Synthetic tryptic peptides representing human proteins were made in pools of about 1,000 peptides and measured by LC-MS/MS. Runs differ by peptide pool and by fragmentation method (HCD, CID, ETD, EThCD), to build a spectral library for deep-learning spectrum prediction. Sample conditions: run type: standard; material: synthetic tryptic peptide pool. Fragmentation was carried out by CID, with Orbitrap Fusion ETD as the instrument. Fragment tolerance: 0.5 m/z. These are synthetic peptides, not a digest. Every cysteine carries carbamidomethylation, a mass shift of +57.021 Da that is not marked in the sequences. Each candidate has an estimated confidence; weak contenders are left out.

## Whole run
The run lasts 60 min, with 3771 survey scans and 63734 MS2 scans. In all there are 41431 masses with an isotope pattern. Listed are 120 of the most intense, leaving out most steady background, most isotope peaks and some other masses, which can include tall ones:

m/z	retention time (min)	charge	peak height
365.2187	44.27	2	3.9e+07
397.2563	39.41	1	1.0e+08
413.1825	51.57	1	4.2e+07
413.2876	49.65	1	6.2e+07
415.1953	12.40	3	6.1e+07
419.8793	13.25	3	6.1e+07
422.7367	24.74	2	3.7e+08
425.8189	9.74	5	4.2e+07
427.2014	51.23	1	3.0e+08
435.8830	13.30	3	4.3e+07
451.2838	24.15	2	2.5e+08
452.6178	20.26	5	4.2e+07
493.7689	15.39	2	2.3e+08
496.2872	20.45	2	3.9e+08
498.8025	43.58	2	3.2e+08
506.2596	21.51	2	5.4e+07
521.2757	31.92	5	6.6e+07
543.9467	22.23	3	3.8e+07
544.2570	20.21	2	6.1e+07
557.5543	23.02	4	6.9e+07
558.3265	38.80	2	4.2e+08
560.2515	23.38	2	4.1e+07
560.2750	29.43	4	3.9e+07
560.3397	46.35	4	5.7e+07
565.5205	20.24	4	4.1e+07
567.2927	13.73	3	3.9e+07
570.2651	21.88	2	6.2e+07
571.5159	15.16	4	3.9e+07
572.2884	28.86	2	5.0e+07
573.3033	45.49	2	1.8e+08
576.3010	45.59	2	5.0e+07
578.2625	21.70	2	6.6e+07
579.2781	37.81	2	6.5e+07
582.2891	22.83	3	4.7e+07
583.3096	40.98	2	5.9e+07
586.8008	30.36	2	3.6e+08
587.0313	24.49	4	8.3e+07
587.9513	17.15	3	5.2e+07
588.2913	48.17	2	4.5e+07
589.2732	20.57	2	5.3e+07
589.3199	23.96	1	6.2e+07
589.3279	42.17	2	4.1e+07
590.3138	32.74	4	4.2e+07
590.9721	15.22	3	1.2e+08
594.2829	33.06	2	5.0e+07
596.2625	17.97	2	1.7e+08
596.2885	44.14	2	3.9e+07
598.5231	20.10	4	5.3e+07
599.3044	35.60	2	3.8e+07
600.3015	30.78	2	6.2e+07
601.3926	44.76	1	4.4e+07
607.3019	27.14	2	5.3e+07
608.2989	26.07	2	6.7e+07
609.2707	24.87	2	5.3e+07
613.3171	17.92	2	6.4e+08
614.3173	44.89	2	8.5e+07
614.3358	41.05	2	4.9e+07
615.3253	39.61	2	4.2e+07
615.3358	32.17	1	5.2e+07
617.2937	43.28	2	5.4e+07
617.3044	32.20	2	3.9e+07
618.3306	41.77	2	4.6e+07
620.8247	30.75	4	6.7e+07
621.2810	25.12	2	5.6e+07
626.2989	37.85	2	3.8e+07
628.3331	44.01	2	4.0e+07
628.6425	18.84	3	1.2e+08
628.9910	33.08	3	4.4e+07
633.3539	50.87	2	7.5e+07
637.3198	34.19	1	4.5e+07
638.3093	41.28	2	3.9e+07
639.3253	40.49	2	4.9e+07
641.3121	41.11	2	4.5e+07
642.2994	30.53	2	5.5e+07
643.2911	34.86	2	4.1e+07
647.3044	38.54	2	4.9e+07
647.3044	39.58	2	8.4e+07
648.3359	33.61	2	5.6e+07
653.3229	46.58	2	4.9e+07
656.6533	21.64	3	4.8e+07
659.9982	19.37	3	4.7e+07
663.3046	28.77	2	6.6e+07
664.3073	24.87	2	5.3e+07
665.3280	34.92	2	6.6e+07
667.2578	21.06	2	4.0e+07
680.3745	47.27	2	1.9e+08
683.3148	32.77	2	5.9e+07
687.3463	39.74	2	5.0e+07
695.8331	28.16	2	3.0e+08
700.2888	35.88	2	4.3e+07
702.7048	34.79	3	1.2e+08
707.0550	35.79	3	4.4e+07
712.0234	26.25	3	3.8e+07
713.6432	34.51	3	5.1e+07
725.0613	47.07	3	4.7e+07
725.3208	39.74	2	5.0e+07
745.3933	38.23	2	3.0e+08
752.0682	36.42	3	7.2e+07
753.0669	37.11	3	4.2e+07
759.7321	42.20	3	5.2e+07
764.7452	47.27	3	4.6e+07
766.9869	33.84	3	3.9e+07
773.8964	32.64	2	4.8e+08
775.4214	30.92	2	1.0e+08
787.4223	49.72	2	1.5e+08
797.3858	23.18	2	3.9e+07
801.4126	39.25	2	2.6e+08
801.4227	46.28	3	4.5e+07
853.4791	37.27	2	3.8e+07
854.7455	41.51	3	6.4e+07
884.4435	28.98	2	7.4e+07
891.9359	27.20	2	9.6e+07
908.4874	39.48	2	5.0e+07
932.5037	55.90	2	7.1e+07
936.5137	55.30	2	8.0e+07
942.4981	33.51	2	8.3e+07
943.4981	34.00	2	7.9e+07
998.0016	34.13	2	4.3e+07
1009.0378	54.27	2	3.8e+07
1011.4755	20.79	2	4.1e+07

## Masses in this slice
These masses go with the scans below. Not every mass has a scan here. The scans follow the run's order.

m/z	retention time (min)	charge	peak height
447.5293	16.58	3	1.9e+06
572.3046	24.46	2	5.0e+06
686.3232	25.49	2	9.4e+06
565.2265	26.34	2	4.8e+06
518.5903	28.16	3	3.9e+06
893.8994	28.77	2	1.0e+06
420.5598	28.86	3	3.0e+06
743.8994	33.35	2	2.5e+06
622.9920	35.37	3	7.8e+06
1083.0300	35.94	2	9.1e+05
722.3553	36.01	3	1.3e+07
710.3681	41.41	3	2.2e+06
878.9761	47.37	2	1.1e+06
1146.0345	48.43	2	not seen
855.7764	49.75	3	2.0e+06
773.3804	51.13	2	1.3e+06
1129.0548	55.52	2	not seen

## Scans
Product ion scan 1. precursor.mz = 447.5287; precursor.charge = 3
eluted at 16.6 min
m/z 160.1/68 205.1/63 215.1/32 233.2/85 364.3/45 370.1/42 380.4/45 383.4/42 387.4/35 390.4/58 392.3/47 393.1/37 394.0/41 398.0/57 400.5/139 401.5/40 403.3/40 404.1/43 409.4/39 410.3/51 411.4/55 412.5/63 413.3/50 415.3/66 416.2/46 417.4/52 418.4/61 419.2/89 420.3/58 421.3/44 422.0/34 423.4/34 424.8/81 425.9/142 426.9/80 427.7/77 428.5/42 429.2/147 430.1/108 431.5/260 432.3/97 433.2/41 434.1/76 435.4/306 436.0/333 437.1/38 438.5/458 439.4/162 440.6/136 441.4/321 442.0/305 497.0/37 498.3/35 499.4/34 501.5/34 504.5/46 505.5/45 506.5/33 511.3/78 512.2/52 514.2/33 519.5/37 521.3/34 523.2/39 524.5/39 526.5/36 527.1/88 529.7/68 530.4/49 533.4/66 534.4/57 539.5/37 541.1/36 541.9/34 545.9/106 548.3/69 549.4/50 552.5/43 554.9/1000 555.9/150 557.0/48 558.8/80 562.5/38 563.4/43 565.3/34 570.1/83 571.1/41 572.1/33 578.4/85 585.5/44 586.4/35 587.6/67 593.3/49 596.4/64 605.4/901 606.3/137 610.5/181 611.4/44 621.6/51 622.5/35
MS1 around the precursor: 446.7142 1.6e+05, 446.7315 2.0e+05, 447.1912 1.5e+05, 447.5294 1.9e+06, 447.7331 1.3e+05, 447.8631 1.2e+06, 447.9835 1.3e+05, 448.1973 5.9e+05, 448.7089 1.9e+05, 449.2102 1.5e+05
Peptide: MTSCSYVAHER, 99%
Identified fragments: 554.9 (y9^2+), 605.4 (y10^2+), 441.4 (y3), 431.5 (y7^2+), 545.9 (y9-18^2+), 233.2 (b2)

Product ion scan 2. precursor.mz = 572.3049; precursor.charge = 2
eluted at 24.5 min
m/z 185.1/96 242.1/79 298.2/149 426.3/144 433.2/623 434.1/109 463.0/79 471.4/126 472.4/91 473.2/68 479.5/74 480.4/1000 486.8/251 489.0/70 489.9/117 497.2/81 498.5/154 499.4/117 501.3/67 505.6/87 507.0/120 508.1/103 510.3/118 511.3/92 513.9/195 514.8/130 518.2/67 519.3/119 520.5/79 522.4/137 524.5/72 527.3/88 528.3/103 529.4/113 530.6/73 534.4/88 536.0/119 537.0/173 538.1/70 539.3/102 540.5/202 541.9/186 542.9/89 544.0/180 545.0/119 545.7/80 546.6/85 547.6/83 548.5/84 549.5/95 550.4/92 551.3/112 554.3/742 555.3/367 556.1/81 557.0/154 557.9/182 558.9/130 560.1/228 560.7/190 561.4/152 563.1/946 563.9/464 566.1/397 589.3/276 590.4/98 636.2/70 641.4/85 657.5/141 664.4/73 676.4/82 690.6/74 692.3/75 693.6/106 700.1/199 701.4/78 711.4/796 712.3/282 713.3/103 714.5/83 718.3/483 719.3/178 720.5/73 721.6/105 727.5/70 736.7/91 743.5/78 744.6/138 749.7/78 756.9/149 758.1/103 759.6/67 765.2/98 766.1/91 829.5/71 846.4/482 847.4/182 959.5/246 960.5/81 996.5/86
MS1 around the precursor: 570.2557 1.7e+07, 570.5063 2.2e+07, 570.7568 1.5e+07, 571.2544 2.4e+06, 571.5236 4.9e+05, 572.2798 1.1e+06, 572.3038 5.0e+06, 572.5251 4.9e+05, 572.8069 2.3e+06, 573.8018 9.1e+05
Peptide: ALLQERPSTE, 99%
Identified fragments: 480.4 (y8^2+), 563.1 (precursor-18^2+), 711.4 (b6), 433.2 (y4), 718.3 (y6), 846.4 (y7), 712.3 (b6 13C), 589.3 (y5), 959.5 (y8), 847.4 (y7 13C), 719.3 (y6 13C), 537.0 (y9^2+), 298.2 (b3), 426.3 (b4), 434.1 (y4 13C), 590.4 (y5 13C), 185.1 (b2), 996.5 (b9), 960.5 (y8 13C)

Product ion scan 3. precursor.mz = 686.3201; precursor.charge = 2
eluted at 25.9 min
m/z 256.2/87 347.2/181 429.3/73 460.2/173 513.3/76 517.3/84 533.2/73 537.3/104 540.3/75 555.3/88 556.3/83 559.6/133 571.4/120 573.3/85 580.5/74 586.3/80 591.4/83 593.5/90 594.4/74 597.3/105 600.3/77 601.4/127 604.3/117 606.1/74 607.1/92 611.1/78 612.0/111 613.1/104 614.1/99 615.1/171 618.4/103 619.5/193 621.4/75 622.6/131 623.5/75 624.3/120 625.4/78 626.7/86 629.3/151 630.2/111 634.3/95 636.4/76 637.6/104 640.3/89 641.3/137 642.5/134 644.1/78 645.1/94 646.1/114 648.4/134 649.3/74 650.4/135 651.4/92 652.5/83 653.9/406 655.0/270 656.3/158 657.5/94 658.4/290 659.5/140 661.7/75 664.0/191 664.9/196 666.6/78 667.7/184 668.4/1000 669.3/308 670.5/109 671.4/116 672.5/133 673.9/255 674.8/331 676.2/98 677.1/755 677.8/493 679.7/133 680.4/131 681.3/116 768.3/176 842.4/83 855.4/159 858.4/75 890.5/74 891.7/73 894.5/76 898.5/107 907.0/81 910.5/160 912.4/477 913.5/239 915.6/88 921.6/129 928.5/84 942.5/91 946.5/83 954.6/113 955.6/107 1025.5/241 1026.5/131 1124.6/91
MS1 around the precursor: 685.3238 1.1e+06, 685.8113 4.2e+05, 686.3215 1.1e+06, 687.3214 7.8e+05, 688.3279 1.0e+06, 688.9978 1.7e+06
Peptide: SCVIGSSGSFSQR, 99%
Identified fragments: 677.1 (precursor-18^2+), 912.4 (y9), 1025.5 (y10), 913.5 (y9 13C), 347.2 (b3), 768.3 (y7), 460.2 (b4), 855.4 (y8), 1026.5 (y10 13C), 624.3 (y5), 604.3 (b6), 681.3 (y6), 537.3 (y4), 1124.6 (y11), 517.3 (b5), 586.3 (b6-18), 894.5 (y9-18), 513.3 (y10^2+)

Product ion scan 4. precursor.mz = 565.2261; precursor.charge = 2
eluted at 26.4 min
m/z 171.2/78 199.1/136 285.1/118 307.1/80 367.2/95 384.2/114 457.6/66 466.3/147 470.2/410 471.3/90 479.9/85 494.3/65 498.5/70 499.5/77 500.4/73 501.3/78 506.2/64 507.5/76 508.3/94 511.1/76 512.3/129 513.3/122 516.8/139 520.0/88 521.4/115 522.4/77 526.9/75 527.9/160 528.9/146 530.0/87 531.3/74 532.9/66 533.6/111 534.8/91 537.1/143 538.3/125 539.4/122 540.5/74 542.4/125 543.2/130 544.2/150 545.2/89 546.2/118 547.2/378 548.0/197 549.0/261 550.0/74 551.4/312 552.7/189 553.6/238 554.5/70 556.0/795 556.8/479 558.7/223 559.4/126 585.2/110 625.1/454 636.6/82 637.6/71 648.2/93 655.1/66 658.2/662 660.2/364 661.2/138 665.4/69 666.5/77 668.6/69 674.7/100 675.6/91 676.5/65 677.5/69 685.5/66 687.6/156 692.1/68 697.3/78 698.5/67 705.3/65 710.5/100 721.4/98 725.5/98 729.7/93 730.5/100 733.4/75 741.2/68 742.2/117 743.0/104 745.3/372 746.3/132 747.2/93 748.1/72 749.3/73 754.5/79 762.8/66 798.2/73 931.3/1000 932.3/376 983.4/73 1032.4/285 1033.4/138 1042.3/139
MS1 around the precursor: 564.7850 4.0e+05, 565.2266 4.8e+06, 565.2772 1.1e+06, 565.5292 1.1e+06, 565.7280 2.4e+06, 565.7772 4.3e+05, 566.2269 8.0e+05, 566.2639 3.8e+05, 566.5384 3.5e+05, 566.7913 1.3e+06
Peptide: PTWCDYCK, 99%
Identified fragments: 931.3 (y6), 556.0 (precursor-18^2+), 470.2 (y3), 932.3 (y6 13C), 745.3 (y5), 660.2 (b5), 1032.4 (y7), 466.3 (y6^2+), 516.8 (y7^2+), 1033.4 (y7 13C), 661.2 (b5 13C), 199.1 (b2), 746.3 (y5 13C), 585.2 (y4), 367.2 (b3-18), 471.3 (y3 13C), 307.1 (y2), 171.2 (a2), 983.4 (b7)

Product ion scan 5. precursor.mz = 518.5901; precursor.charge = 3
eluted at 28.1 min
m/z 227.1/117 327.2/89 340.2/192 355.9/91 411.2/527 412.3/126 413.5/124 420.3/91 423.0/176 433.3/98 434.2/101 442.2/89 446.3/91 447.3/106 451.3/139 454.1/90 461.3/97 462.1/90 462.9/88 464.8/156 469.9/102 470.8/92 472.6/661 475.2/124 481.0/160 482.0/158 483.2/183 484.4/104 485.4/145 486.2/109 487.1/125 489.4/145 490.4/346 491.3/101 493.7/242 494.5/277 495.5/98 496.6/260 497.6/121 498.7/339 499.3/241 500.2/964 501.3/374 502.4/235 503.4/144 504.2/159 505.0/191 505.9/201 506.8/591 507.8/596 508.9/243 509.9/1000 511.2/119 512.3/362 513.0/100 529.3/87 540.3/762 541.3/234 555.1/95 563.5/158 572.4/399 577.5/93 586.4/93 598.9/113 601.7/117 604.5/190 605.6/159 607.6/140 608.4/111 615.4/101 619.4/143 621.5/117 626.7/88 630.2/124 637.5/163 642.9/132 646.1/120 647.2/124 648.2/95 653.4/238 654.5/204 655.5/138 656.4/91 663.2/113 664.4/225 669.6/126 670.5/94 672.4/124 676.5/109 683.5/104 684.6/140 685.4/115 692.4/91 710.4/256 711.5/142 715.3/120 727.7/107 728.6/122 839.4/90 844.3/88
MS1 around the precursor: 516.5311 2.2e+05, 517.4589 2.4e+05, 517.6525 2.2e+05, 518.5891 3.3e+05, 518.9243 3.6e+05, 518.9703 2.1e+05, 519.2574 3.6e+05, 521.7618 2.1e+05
Peptide: GKGASQGEEGLEALAH, 99%
Identified fragments: 540.3 (y5), 507.8 (b11^2+), 411.2 (y4), 572.4 (b12^2+), 710.4 (y7), 653.4 (y6), 541.3 (y5 13C), 664.4 (b14^2+), 340.2 (y3), 711.5 (y7 13C), 451.3 (b10^2+), 412.3 (y4 13C), 715.3 (b8), 511.2 (b6-18), 227.1 (y2), 577.5 (y11^2+), 420.3 (y8^2+), 839.4 (y8), 844.3 (b9), 529.3 (b6)

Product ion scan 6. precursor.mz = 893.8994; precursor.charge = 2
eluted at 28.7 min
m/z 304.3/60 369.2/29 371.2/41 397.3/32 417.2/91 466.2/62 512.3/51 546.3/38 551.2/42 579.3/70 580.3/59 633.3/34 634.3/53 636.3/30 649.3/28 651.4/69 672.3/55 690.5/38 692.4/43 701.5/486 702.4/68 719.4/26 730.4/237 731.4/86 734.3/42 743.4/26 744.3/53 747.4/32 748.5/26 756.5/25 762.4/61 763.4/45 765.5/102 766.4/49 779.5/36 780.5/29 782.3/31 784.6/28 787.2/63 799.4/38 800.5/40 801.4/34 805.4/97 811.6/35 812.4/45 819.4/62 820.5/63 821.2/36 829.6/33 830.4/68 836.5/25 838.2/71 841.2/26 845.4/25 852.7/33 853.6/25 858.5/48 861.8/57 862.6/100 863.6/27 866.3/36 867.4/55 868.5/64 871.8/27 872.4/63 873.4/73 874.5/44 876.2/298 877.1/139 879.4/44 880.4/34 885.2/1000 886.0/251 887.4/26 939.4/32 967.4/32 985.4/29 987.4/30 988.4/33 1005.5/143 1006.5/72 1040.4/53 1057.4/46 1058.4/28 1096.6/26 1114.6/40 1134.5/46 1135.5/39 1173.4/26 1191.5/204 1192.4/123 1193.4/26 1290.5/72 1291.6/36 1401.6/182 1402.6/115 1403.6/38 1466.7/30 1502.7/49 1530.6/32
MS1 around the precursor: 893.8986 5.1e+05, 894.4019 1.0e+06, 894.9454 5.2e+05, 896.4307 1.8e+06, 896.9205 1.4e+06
Peptide: QQEPLGEDCPSELRE, 99%
Identified fragments: 885.2 (precursor-18^2+), 701.5 (y12^2+), 730.4 (y6), 1191.5 (y10), 1401.6 (y12), 1005.5 (y8), 1192.4 (y10 13C), 1402.6 (y12 13C), 417.2 (y3), 731.4 (y6 13C), 873.4 (y7-17), 1006.5 (y8 13C), 579.3 (b5-17), 872.4 (y7-18), 466.2 (b4-17), 304.3 (y2), 1040.4 (b9-17), 1057.4 (b9), 1134.5 (y9), 879.4 (b8-18), 874.5 (y7-17 13C), 1135.5 (y9 13C), 546.3 (y4), 633.3 (y5), 988.4 (y8-17), 1530.6 (y13), 782.3 (b7), 636.3 (b6-17), 987.4 (y8-18), 369.2 (b3-17), 1058.4 (b9 13C), 1173.4 (y10-18)

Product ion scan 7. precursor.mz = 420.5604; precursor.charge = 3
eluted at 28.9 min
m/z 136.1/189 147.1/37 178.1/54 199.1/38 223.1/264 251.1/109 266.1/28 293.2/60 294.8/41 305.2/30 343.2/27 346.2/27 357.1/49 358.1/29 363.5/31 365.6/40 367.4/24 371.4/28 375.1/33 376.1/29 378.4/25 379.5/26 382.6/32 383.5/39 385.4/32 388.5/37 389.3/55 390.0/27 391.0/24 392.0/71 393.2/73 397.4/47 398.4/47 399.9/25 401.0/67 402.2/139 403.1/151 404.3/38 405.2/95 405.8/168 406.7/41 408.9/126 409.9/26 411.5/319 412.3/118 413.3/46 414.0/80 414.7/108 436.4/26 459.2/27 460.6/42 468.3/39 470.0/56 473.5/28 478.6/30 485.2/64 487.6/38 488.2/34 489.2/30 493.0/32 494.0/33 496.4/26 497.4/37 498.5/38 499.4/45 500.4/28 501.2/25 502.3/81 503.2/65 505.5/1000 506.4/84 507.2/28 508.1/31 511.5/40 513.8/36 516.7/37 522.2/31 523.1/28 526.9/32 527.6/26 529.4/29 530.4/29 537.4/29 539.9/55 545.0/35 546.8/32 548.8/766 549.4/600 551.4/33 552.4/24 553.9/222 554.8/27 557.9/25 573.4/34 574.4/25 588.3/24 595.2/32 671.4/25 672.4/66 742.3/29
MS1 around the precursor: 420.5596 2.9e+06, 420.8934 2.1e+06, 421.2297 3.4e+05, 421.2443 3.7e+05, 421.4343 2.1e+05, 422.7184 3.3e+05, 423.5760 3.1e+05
Peptide: YSAEHGLLLEK, 99%
Identified fragments: 505.5 (y9^2+), 548.8 (y10^2+), 223.1 (a2), 136.1 (Y immonium), 251.1 (b2), 414.7 (precursor-18^3+), 405.2 (y7^2+), 502.3 (y4), 672.4 (y6), 389.3 (y3), 147.1 (y1), 588.3 (b5)

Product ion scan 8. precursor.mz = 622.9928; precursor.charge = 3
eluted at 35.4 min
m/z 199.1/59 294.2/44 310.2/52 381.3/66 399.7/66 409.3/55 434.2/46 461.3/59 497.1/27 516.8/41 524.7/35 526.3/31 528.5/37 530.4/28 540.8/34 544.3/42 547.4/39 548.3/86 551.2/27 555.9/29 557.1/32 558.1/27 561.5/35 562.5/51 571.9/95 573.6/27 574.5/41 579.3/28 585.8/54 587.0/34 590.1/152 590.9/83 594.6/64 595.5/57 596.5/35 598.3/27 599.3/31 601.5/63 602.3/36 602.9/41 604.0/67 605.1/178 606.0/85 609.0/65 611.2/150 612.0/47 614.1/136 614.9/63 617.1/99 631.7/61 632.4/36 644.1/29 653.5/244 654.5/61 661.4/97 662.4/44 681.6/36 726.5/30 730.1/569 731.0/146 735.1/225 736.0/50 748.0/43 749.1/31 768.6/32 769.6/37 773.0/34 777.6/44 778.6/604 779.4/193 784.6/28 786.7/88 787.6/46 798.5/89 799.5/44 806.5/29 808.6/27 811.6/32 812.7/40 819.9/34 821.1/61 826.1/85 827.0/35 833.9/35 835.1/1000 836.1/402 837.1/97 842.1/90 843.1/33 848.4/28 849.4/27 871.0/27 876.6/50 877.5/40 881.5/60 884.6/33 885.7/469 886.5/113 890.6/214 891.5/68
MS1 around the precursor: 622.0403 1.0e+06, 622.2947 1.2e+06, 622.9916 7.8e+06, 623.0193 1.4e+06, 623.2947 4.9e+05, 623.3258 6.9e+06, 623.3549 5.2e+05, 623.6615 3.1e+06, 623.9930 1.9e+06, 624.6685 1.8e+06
Peptide: PTLSYYSSGLHNISVTK, 99%
Identified fragments: 835.1 (y15^2+), 778.6 (y14^2+), 885.7 (y16^2+), 653.5 (y12^2+), 735.1 (y13^2+), 617.1 (precursor-18^3+), 661.4 (y6), 571.9 (y11^2+), 798.5 (y7), 826.1 (y15-18^2+), 590.9 (y16^3+), 199.1 (b2), 434.2 (y4), 799.5 (y7 13C), 662.4 (y6 13C), 547.4 (y5)

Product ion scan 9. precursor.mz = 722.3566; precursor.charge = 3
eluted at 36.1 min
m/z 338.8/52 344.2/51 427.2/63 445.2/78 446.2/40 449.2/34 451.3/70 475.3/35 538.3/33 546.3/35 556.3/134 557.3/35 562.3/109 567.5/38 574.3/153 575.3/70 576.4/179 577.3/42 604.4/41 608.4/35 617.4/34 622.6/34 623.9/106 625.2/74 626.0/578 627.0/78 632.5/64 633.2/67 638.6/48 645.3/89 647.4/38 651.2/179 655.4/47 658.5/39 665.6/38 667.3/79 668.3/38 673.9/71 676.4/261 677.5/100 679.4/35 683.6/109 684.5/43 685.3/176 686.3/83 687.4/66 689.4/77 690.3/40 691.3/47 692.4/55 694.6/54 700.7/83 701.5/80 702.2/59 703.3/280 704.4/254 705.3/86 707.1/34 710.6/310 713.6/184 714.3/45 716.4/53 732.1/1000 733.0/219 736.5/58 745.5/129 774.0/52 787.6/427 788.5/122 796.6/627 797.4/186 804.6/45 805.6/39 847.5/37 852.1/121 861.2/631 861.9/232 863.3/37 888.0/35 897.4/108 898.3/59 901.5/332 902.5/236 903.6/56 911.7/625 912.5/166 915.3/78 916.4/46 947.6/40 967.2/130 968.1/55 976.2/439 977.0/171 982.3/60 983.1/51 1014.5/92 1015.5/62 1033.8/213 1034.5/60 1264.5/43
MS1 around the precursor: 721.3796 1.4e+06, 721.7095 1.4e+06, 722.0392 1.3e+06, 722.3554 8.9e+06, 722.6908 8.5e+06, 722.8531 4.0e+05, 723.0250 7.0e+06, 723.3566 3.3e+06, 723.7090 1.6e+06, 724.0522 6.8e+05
Peptide: VDETEEPDVHLPQPYAVAR, 99%
Identified fragments: 732.1 (y13^2+), 861.2 (y15^2+), 796.6 (y14^2+), 911.7 (y16^2+), 626.0 (y11^2+), 976.2 (y17^2+), 901.5 (y8), 703.3 (b6), 676.4 (y6), 902.5 (y8 13C), 1033.8 (y18^2+), 576.4 (b10^2+ or y10^2+), 651.2 (y17^3+), 685.3 (b6-18), 574.3 (b5), 556.3 (b5-18), 967.2 (y17-18^2+), 745.5 (b13^2+), 852.1 (y15-18^2+), 562.3 (y5-17), 683.6 (y12^2+), 897.4 (b8-18), 623.9 (b11-18^2+), 677.5 (y6 13C), 1014.5 (b9 or y9), 686.3 (b6-18 13C), 445.2 (b4), 915.3 (b8), 575.3 (b5 13C), 427.2 (b4-18), 898.3 (b8-18 13C), 344.2 (b3), 916.4 (b8 13C), 804.6 (y7), 1264.5 (b11), 557.3 (b5-18 13C)

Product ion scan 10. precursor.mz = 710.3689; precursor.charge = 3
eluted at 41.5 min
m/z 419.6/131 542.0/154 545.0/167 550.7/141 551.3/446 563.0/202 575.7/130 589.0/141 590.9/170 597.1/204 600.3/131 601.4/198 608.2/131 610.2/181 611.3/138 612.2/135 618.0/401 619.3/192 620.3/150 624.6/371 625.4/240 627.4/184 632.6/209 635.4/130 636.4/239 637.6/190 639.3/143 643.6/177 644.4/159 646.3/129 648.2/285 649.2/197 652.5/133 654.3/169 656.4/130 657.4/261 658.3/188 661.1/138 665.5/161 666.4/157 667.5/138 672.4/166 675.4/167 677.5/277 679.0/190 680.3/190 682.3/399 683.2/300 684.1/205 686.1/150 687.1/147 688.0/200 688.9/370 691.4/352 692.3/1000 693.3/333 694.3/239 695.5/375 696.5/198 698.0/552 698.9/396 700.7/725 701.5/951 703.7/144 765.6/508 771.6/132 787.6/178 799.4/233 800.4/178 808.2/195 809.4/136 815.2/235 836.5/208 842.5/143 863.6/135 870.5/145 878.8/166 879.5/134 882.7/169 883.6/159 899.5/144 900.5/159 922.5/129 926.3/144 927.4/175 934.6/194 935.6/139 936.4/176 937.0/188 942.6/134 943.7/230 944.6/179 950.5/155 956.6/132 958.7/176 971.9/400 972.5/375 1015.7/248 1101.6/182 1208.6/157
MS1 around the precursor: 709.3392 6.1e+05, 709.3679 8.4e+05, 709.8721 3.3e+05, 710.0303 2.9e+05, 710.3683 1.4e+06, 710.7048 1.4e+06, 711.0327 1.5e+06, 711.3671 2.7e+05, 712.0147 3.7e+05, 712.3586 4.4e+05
Peptide: no peptide assigned

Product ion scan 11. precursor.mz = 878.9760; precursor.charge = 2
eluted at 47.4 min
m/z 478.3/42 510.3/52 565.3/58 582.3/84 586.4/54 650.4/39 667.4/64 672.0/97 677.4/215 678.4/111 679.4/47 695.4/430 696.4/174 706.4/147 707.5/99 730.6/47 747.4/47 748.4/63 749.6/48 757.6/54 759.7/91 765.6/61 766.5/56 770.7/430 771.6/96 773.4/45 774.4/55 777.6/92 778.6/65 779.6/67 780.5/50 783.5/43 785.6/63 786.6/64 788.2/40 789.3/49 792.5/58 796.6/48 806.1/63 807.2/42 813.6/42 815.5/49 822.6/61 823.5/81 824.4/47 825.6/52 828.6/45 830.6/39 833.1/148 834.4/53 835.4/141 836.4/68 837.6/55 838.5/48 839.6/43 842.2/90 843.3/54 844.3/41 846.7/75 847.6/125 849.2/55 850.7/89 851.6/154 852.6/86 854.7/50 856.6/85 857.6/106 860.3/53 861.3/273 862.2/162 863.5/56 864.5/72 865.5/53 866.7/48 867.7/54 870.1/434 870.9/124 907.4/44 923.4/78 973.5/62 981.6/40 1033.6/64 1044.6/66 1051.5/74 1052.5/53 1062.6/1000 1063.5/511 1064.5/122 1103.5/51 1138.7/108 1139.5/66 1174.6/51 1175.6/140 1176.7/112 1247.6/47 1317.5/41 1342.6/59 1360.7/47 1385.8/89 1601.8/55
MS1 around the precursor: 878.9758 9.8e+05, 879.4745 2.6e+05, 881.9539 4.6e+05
Peptide: CGPGPLLPTSAPVLLQH, 99%
Identified fragments: 1062.6 (y10), 1063.5 (y10 13C), 870.1 (precursor-18^2+), 770.7 (y15^2+), 695.4 (b7), 677.4 (b7-18), 696.4 (b7 13C), 706.4 (y6), 1175.6 (y11), 1176.7 (y11 13C), 678.4 (b7-18 13C), 777.6 (y7), 1385.8 (y13), 582.3 (b6), 1051.5 (b11), 864.5 (y8), 1044.6 (y10-18), 1033.6 (b11-18), 667.4 (a7), 792.5 (b8), 1601.8 (b16), 774.4 (b8-18), 1052.5 (b11 13C), 510.3 (y4), 1247.6 (b13), 1360.7 (b14)

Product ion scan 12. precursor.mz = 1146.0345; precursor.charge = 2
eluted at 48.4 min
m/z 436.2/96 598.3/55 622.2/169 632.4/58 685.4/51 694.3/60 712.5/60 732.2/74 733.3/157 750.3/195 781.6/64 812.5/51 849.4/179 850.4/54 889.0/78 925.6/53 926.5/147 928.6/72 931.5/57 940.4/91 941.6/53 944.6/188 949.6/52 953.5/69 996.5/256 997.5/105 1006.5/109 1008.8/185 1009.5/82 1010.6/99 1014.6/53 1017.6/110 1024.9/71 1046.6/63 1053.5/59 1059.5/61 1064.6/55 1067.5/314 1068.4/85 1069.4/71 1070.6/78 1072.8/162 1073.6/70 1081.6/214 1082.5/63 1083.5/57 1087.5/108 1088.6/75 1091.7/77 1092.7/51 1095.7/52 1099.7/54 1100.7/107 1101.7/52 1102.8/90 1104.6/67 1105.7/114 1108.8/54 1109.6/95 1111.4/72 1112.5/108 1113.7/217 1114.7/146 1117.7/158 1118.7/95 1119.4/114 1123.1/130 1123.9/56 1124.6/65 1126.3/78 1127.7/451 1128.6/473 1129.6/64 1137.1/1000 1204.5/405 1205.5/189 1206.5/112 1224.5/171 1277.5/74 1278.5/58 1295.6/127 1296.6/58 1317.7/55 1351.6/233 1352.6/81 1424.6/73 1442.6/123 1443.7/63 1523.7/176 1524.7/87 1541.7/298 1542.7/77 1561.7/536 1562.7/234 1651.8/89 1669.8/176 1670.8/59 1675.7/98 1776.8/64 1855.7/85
Peptide: EQQETNPLFHAFVQWCEK, 99%
Identified fragments: 1137.1 (precursor-18^2+), 1561.7 (y12), 1204.5 (y9), 1067.5 (y8), 1541.7 (b13), 996.5 (y7), 1562.7 (y12 13C), 1351.6 (y10), 1081.6 (y17^2+), 750.3 (y5), 1205.5 (y9 13C), 944.6 (y15-18^2+), 849.4 (y6), 1669.8 (b14), 1523.7 (b13-18), 1224.5 (b10), 622.2 (y4), 733.3 (y5-17 or y11^2+), 1295.6 (b11), 1442.6 (b12), 1017.6 (y16^2+), 1087.5 (b9), 997.5 (y7 13C), 1675.7 (y13), 436.2 (y3), 940.4 (b8), 1651.8 (b14-18), 1855.7 (b15), 1068.4 (y8 13C), 1352.6 (y10 13C), 1070.6 (b9-17), 889.0 (y14^2+), 1542.7 (b13 13C), 1088.6 (b9 13C), 1277.5 (b11-18), 732.2 (y5-18), 1424.6 (b12-18), 953.5 (y15^2+), 1776.8 (y14), 1443.7 (b12 13C), 1059.5 (a9), 1670.8 (b14 13C), 1296.6 (b11 13C), 598.3 (b5-18), 850.4 (y6 13C), 941.6 (b8 13C)

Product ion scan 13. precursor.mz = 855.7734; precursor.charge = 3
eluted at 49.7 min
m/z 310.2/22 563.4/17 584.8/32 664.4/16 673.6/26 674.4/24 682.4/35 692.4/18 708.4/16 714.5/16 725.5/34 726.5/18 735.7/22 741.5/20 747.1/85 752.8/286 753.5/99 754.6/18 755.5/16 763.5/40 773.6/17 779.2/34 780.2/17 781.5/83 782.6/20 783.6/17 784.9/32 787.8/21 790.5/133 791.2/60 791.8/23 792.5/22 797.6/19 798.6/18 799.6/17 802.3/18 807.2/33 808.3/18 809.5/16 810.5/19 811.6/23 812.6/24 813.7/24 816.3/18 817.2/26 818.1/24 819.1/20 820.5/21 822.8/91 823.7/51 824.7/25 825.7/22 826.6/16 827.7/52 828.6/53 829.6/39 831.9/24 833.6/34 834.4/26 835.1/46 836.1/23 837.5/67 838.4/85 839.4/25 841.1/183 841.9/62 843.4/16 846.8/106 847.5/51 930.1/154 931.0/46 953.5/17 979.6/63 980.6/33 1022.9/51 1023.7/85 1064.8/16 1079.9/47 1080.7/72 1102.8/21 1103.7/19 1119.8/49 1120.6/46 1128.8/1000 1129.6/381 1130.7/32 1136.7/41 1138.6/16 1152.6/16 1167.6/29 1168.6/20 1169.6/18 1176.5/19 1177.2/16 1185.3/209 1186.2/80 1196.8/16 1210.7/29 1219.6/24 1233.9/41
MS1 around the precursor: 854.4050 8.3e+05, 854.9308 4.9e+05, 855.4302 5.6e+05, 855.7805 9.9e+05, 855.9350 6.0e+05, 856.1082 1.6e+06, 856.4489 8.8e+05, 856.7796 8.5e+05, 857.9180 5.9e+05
Peptide: VPLPNSVFVNTTESCEVERLFK, 99%
Identified fragments: 1128.8 (y19^2+), 752.8 (y19^3+), 1185.3 (y20^2+), 930.1 (y15^2+), 790.5 (y20^3+), 822.8 (y21^3+), 747.1 (y19-18^3+ or y19-17^3+), 837.5 (b8-17), 979.6 (y16^2+), 1233.9 (y21^2+), 1136.7 (b20^2+), 1167.6 (y9), 310.2 (b3)

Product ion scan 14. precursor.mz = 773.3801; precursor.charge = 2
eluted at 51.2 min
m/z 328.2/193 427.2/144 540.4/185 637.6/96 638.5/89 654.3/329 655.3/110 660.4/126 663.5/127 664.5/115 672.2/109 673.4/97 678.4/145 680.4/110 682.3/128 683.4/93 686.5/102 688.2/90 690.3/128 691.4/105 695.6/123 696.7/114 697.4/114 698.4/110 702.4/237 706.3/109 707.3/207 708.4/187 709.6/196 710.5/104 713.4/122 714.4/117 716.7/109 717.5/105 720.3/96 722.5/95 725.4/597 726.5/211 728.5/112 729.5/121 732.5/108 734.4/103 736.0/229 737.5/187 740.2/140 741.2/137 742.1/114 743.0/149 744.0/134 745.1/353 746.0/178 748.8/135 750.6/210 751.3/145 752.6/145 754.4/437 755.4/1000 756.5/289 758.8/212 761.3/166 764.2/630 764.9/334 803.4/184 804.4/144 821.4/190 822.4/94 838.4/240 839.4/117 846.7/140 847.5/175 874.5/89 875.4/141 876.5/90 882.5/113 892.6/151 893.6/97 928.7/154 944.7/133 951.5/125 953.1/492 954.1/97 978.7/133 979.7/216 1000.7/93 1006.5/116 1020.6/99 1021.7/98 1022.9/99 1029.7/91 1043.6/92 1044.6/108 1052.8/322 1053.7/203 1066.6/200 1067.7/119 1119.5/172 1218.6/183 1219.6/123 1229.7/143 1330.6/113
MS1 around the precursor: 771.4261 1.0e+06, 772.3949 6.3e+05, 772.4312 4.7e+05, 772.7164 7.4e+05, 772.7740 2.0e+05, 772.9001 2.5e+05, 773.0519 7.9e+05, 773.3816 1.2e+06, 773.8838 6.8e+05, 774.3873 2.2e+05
Peptide: NTTYDLIANIVHDG, 99%
Identified fragments: 764.2 (precursor-18^2+), 725.4 (y7), 654.3 (y6), 838.4 (y8), 726.5 (y7 13C), 1066.6 (y10), 328.2 (y3), 821.4 (b7), 540.4 (y5), 803.4 (b7-18), 1218.6 (b11), 1119.5 (b10), 892.6 (b8), 427.2 (y4), 1229.7 (y11), 875.4 (b8-17), 690.3 (b6-18), 951.5 (y9), 1219.6 (b11 13C), 1067.7 (y10 13C), 839.4 (y8 13C), 1006.5 (b9), 1330.6 (y12), 680.4 (a6), 655.3 (y6 13C), 893.6 (b8 13C), 822.4 (b7 13C), 876.5 (b8-17 13C), 874.5 (b8-18)

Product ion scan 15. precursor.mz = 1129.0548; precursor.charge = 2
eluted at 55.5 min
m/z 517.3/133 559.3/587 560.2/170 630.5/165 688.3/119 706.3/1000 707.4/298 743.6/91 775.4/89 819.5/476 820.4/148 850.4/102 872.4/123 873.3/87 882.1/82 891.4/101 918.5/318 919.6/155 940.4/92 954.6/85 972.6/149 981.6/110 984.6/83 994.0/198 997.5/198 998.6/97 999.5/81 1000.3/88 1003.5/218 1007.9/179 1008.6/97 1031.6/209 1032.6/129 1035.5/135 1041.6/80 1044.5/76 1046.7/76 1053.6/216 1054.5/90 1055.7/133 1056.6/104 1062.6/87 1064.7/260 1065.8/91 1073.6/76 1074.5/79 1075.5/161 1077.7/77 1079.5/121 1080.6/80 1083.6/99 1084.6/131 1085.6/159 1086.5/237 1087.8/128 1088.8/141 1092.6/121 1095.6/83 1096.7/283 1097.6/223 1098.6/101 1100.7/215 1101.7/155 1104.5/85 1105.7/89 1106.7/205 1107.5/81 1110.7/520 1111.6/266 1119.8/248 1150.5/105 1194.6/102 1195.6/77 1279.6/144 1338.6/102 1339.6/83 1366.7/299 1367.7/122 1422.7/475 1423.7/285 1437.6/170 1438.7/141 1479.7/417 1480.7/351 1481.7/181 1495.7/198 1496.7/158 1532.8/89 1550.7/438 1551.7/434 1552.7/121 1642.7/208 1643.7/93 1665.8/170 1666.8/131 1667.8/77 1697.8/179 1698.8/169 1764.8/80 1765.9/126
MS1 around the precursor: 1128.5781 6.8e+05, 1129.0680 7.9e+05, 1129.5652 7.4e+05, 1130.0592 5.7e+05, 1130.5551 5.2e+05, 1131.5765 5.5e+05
Peptide: EIASTLM(+15.99)ESEM(+15.99)MEILSVLAK, 95%
Identified fragments: 1366.7 (y12), 1064.7 (y19^2+), 1003.5 (y9), 1642.7 (y14), 1495.7 (y13), 630.5 (y6), 1496.7 (y13 13C), 972.6 (y17^2+), 1279.6 (y11), 517.3 (y5), 872.4 (y8), 1367.7 (y12 13C), 1150.5 (y10), 891.4 (b8), 1643.7 (y14 13C), 743.6 (y7)

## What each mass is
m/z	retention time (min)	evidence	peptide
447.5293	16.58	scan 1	MTSCSYVAHER
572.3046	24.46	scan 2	ALLQERPSTE
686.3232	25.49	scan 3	SCVIGSSGSFSQR
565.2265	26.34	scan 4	PTWCDYCK
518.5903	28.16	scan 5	GKGASQGEEGLEALAH
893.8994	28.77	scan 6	QQEPLGEDCPSELRE
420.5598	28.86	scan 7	YSAEHGLLLEK
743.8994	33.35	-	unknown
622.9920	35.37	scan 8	PTLSYYSSGLHNISVTK
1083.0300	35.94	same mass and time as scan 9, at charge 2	VDETEEPDVHLPQPYAVAR
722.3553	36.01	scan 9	VDETEEPDVHLPQPYAVAR
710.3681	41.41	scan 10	unknown
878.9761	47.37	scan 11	CGPGPLLPTSAPVLLQH
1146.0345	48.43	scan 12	EQQETNPLFHAFVQWCEK
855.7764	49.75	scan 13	VPLPNSVFVNTTESCEVERLFK
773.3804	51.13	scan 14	NTTYDLIANIVHDG
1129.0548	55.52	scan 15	EIASTLM(+15.99)ESEM(+15.99)MEILSVLAK